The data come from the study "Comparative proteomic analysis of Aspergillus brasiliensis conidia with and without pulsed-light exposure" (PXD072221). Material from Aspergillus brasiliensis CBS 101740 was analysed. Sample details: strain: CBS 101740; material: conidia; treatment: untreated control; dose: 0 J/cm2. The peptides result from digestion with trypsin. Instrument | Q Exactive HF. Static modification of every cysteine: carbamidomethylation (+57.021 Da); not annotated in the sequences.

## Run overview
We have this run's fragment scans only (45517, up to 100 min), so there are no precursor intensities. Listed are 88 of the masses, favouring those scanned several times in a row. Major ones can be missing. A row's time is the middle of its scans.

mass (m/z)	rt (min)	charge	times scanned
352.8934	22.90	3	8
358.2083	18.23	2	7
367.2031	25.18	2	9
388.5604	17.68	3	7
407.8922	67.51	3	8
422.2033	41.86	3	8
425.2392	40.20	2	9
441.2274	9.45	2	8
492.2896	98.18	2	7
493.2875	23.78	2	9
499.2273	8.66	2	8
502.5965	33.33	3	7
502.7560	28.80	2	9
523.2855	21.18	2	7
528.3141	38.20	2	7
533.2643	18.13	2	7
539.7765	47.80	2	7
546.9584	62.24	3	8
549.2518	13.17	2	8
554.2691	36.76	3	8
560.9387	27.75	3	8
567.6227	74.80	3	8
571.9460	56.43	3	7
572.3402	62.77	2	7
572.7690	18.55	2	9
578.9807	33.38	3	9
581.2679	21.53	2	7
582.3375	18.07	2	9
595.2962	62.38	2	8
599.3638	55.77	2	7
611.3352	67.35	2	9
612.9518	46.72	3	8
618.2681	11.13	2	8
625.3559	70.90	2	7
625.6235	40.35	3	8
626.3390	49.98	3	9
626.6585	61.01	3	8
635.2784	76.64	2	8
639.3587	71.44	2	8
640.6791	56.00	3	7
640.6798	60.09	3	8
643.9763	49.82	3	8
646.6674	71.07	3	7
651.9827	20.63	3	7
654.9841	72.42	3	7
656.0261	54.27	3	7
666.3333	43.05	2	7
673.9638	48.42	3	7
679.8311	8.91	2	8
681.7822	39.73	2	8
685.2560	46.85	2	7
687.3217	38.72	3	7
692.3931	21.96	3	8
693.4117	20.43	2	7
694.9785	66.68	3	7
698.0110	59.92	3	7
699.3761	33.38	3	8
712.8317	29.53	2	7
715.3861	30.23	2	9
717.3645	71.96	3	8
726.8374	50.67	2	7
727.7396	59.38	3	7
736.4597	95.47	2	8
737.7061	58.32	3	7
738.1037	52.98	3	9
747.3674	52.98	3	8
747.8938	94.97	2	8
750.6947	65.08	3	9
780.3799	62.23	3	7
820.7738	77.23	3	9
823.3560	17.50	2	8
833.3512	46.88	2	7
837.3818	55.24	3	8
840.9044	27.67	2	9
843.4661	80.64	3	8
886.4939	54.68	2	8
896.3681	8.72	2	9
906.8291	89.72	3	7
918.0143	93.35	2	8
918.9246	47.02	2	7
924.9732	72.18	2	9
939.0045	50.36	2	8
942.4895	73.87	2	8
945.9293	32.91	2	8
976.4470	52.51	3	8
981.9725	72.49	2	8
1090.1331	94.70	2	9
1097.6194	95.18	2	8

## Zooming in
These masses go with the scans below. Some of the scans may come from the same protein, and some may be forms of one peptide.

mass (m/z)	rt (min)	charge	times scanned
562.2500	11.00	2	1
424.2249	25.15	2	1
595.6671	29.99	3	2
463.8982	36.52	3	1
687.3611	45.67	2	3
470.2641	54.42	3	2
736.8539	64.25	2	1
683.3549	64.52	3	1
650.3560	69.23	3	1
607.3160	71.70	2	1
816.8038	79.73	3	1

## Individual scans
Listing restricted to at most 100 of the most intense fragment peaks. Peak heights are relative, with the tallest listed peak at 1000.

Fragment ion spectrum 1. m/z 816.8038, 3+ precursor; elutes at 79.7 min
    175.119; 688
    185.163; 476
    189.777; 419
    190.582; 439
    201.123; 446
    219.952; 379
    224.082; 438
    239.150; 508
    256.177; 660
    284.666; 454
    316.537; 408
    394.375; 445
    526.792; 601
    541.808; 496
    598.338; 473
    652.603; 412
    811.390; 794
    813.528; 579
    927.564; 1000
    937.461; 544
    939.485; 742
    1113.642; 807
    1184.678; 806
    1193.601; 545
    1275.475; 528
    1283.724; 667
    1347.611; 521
Candidates:
  VRPDLDDKIIVAWNGLAIGALAK (good, 90%)
Protein: Spermatogenesis-associated protein 20-like TRX domain-containing protein (ASPBRDRAFT_194611, A0A1L9UPU2)
Ion assignments: 201.123 [y2-NH3] | 239.150 [b2-NH3] | 256.177 [b2] | 526.792 [b9++] | 811.390 [b7] | 813.528 [y9] | 927.564 [y10] | 939.485 [b8] | 1113.642 [y11] | 1184.678 [y12] | 1283.724 [y13]

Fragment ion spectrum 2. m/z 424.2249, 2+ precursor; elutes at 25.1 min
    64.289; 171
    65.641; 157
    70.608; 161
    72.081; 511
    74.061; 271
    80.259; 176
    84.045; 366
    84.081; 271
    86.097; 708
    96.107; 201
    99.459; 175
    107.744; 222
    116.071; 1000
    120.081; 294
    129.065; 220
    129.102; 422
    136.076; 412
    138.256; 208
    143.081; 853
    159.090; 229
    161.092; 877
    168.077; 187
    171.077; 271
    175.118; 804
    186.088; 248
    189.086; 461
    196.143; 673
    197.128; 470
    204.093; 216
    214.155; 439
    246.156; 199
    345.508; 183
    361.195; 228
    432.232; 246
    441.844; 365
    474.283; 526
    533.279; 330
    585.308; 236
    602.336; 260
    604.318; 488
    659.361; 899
Candidates:
  STGQLWR (firm, 99%)
Protein: Spermatogenesis-associated protein 20-like TRX domain-containing protein (ASPBRDRAFT_194611, A0A1L9UPU2)
Ion assignments: 74.061 [Imm-T] | 84.045 [Imm-Q-NH3] | 86.097 [Imm-L/I] | 159.090 [Imm-W] | 161.092 [a2] | 171.077 [b2-H2O] | 175.118 [y1] | 189.086 [b2] | 361.195 [y2] | 474.283 [y3] | 585.308 [y4-NH3] | 602.336 [y4] | 659.361 [y5]

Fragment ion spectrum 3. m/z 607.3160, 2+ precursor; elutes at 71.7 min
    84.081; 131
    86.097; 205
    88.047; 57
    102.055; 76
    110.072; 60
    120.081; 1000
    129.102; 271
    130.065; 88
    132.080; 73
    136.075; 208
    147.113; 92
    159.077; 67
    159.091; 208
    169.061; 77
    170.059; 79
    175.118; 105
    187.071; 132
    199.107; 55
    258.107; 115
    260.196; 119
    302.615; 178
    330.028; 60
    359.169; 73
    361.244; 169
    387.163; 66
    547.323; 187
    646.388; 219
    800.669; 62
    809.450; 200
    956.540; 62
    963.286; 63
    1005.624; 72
Candidates:
  EGAFYVWTLK (firm, 99%)
Protein: Spermatogenesis-associated protein 20-like TRX domain-containing protein (ASPBRDRAFT_194611, A0A1L9UPU2)
Ion assignments: 84.081 [Imm-K-NH3] | 86.097 [Imm-L/I] | 102.055 [a1] | 120.081 [Imm-F] | 129.102 [y1-H2O] | 136.075 [Imm-Y] | 147.113 [y1] | 159.077 [a2] | 159.091 [Imm-W] | 169.061 [b2-H2O] | 187.071 [b2] | 258.107 [b3] | 260.196 [y2] | 361.244 [y3] | 387.163 [b4-H2O] | 547.323 [y4] | 646.388 [y5] | 809.450 [y6]

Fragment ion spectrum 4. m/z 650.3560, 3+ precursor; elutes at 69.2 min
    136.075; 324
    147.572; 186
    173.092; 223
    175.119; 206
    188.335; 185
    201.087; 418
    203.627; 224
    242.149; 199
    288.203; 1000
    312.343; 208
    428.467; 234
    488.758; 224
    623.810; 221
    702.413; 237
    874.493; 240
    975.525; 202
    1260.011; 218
Candidates:
  AEAGLAVSTATTTASLVDIR picked at isotope +2 (good, 90%)
Protein: Spermatogenesis-associated protein 20-like TRX domain-containing protein (ASPBRDRAFT_194611, A0A1L9UPU2)
Ion assignments: 173.092 [a2] | 175.119 [y1] | 201.087 [b2] | 242.149 [internal AGL] | 288.203 [y2] | 702.413 [y6] | 874.493 [y8]

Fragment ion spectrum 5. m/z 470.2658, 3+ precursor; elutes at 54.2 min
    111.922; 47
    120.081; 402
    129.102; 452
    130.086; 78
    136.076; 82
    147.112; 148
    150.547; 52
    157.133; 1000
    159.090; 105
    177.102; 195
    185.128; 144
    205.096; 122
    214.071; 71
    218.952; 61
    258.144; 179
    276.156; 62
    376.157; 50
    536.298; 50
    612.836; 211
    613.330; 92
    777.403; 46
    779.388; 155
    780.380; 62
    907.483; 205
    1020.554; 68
Candidates:
  AIGFIKENLFEK (firm, 99%)
Protein: Spermatogenesis-associated protein 20-like TRX domain-containing protein (ASPBRDRAFT_194611, A0A1L9UPU2)
Ion assignments: 120.081 [Imm-F] | 129.102 [y1-H2O] | 130.086 [y1-NH3] | 147.112 [y1] | 157.133 [a2] | 177.102 [internal GF-CO] | 185.128 [b2] | 205.096 [internal GF] | 258.144 [y2-H2O] | 276.156 [y2] | 536.298 [y4] | 612.836 [y10++] | 779.388 [y6] | 907.483 [y7] | 1020.554 [y8]

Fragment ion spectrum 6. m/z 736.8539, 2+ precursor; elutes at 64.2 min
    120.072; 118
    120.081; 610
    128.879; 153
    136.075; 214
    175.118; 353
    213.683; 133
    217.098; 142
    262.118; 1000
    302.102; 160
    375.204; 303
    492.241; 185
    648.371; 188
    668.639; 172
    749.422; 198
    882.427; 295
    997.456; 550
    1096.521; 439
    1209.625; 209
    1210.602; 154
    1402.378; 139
Candidates: unidentified

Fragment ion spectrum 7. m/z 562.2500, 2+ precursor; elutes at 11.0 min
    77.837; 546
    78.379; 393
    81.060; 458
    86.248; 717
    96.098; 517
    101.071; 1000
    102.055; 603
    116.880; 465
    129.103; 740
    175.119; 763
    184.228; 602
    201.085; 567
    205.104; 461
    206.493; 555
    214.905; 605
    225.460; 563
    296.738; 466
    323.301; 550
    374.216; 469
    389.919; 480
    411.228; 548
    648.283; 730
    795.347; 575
Candidates:
  AEQFNCAQR (good, 90%)
Protein: Glutathione S-transferase (ASPBRDRAFT_34276, A0A1L9U6Z3)
Ion assignments: 101.071 [Imm-Q] | 102.055 [Imm-E] | 175.119 [y1] | 201.085 [b2] | 374.216 [y3] | 648.283 [y5] | 795.347 [y6]

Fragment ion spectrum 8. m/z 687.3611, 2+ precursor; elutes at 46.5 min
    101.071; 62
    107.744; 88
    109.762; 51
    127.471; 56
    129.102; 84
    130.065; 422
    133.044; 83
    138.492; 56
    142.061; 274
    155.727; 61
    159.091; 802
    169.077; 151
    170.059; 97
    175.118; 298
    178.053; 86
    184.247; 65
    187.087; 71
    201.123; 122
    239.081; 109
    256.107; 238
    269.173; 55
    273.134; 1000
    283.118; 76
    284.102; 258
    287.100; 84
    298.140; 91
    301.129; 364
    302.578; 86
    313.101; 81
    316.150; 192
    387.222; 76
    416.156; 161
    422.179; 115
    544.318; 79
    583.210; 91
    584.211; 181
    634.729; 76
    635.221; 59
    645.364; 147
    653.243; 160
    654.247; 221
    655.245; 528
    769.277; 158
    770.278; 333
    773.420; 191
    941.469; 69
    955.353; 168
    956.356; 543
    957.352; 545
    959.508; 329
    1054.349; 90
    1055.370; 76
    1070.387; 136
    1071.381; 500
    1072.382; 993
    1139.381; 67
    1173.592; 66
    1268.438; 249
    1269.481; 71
Candidates:
  LSDVWQTQQLR (firm, 99%)
Protein: Spermatogenesis-associated protein 20-like TRX domain-containing protein (ASPBRDRAFT_194611, A0A1L9UPU2)
Ion assignments: 101.071 [Imm-Q] | 159.091 [Imm-W] | 175.118 [y1] | 201.123 [b2] | 298.140 [b3-H2O] | 316.150 [b3] | 387.222 [y6++] | 544.318 [y4] | 645.364 [y5] | 773.420 [y6] | 959.508 [y7] | 1173.592 [y9]

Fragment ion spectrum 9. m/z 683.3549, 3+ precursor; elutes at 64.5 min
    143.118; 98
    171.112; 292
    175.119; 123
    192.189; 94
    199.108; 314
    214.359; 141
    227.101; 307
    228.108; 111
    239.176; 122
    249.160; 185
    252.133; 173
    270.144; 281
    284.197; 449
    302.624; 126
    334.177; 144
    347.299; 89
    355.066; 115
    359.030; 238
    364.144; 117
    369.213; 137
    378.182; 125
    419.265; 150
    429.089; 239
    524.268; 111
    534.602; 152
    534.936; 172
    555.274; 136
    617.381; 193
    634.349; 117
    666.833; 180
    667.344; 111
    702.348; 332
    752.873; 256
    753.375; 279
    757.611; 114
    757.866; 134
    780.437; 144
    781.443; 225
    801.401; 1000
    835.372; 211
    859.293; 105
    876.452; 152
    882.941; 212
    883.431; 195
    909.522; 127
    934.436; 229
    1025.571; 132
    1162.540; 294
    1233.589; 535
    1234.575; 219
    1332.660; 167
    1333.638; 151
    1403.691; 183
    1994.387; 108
Candidates:
  LGIYPTAVADIVGRDECAK (firm, 99%)
Protein: Spermatogenesis-associated protein 20-like TRX domain-containing protein (ASPBRDRAFT_194611, A0A1L9UPU2)
Ion assignments: 143.118 [a2] | 171.112 [b2] | 199.108 [internal PT] | 252.133 [internal PTA-H2O] | 270.144 [internal PTA] | 284.197 [b3] | 302.624 [y5-H2O++] | 334.177 [internal GIY] | 369.213 [internal PTAV] | 378.182 [y3] | 524.268 [y9++] | 555.274 [internal PTAVAD] | 666.833 [y12++] | 702.348 [y13++] | 752.873 [y14++] | 753.375 [y14++ M+1] | 801.401 [y15++] | 835.372 [y7] | 882.941 [y16++] | 934.436 [y8] | 1162.540 [y10] | 1233.589 [y11] | 1332.660 [y12] | 1403.691 [y13]

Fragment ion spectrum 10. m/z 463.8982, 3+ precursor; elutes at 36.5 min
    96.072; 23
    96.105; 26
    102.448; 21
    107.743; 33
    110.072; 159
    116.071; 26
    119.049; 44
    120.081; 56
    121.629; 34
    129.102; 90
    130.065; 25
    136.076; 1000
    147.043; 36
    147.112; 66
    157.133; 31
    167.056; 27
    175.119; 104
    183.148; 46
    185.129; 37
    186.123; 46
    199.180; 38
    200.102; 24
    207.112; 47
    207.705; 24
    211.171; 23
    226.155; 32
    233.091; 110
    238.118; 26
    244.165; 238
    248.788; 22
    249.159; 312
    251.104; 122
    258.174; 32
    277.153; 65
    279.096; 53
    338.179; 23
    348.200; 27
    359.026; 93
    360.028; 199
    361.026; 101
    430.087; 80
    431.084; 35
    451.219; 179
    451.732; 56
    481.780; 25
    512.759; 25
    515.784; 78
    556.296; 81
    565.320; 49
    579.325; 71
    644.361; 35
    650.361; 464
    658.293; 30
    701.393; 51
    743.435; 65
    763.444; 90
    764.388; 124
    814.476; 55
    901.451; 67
Candidates:
  YDPLHGGFSTAPK (firm, 99%)
Protein: Spermatogenesis-associated protein 20-like TRX domain-containing protein (ASPBRDRAFT_194611, A0A1L9UPU2)
Ion assignments: 110.072 [Imm-H] | 120.081 [Imm-F] | 129.102 [y1-H2O] | 136.076 [Imm-Y] | 147.112 [y1] | 226.155 [y2-H2O] | 244.165 [y2] | 251.104 [a2] | 279.096 [b2] | 348.200 [internal PLH] | 556.296 [y11++] | 764.388 [y8] | 901.451 [y9]

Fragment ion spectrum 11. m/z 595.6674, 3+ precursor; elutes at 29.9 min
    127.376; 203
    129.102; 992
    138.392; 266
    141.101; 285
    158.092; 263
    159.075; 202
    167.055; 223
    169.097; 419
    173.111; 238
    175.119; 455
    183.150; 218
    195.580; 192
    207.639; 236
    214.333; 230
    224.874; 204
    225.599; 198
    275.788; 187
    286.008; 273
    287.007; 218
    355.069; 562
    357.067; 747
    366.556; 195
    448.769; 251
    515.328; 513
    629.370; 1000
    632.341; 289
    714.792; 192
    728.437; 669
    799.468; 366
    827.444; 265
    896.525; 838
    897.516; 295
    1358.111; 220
Candidates:
  LKTGTESATPAVNGVIAR (good, 90%)
Protein: Spermatogenesis-associated protein 20-like TRX domain-containing protein (ASPBRDRAFT_194611, A0A1L9UPU2)
Ion assignments: 158.092 [y1-NH3] | 175.119 [y1] | 448.769 [y9++] | 515.328 [y5] | 629.370 [y6] | 728.437 [y7] | 799.468 [y8] | 827.444 [y17-H2O++] | 896.525 [y9]

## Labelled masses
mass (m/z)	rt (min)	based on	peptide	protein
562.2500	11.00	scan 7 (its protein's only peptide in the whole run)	AEQFNCAQR	Glutathione S-transferase (A0A1L9U6Z3) (rests on one peptide)
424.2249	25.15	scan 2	STGQLWR	Spermatogenesis-associated protein 20-like TRX domain-containing protein (A0A1L9UPU2)
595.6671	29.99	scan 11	LKTGTESATPAVNGVIAR	Spermatogenesis-associated protein 20-like TRX domain-containing protein (A0A1L9UPU2)
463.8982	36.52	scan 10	YDPLHGGFSTAPK	Spermatogenesis-associated protein 20-like TRX domain-containing protein (A0A1L9UPU2)
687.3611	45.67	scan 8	LSDVWQTQQLR	Spermatogenesis-associated protein 20-like TRX domain-containing protein (A0A1L9UPU2)
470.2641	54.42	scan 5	AIGFIKENLFEK	Spermatogenesis-associated protein 20-like TRX domain-containing protein (A0A1L9UPU2)
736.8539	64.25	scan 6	unlabelled	-
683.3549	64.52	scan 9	LGIYPTAVADIVGRDECAK	Spermatogenesis-associated protein 20-like TRX domain-containing protein (A0A1L9UPU2)
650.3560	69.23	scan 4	AEAGLAVSTATTTASLVDIR picked at isotope +2	Spermatogenesis-associated protein 20-like TRX domain-containing protein (A0A1L9UPU2)
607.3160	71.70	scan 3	EGAFYVWTLK	Spermatogenesis-associated protein 20-like TRX domain-containing protein (A0A1L9UPU2)
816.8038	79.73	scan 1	VRPDLDDKIIVAWNGLAIGALAK	Spermatogenesis-associated protein 20-like TRX domain-containing protein (A0A1L9UPU2)

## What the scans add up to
- Scans 1, 2, 3, 4, 5, 8, 9, 10 and 11: 9 peptides of Spermatogenesis-associated protein 20-like TRX domain-containing protein (ASPBRDRAFT_194611, A0A1L9UPU2). These scans cover residues 164-174, 223-235, 248-266, 373-382, 464-486, 509-527, 607-624 and 716-735 of its 784 residues.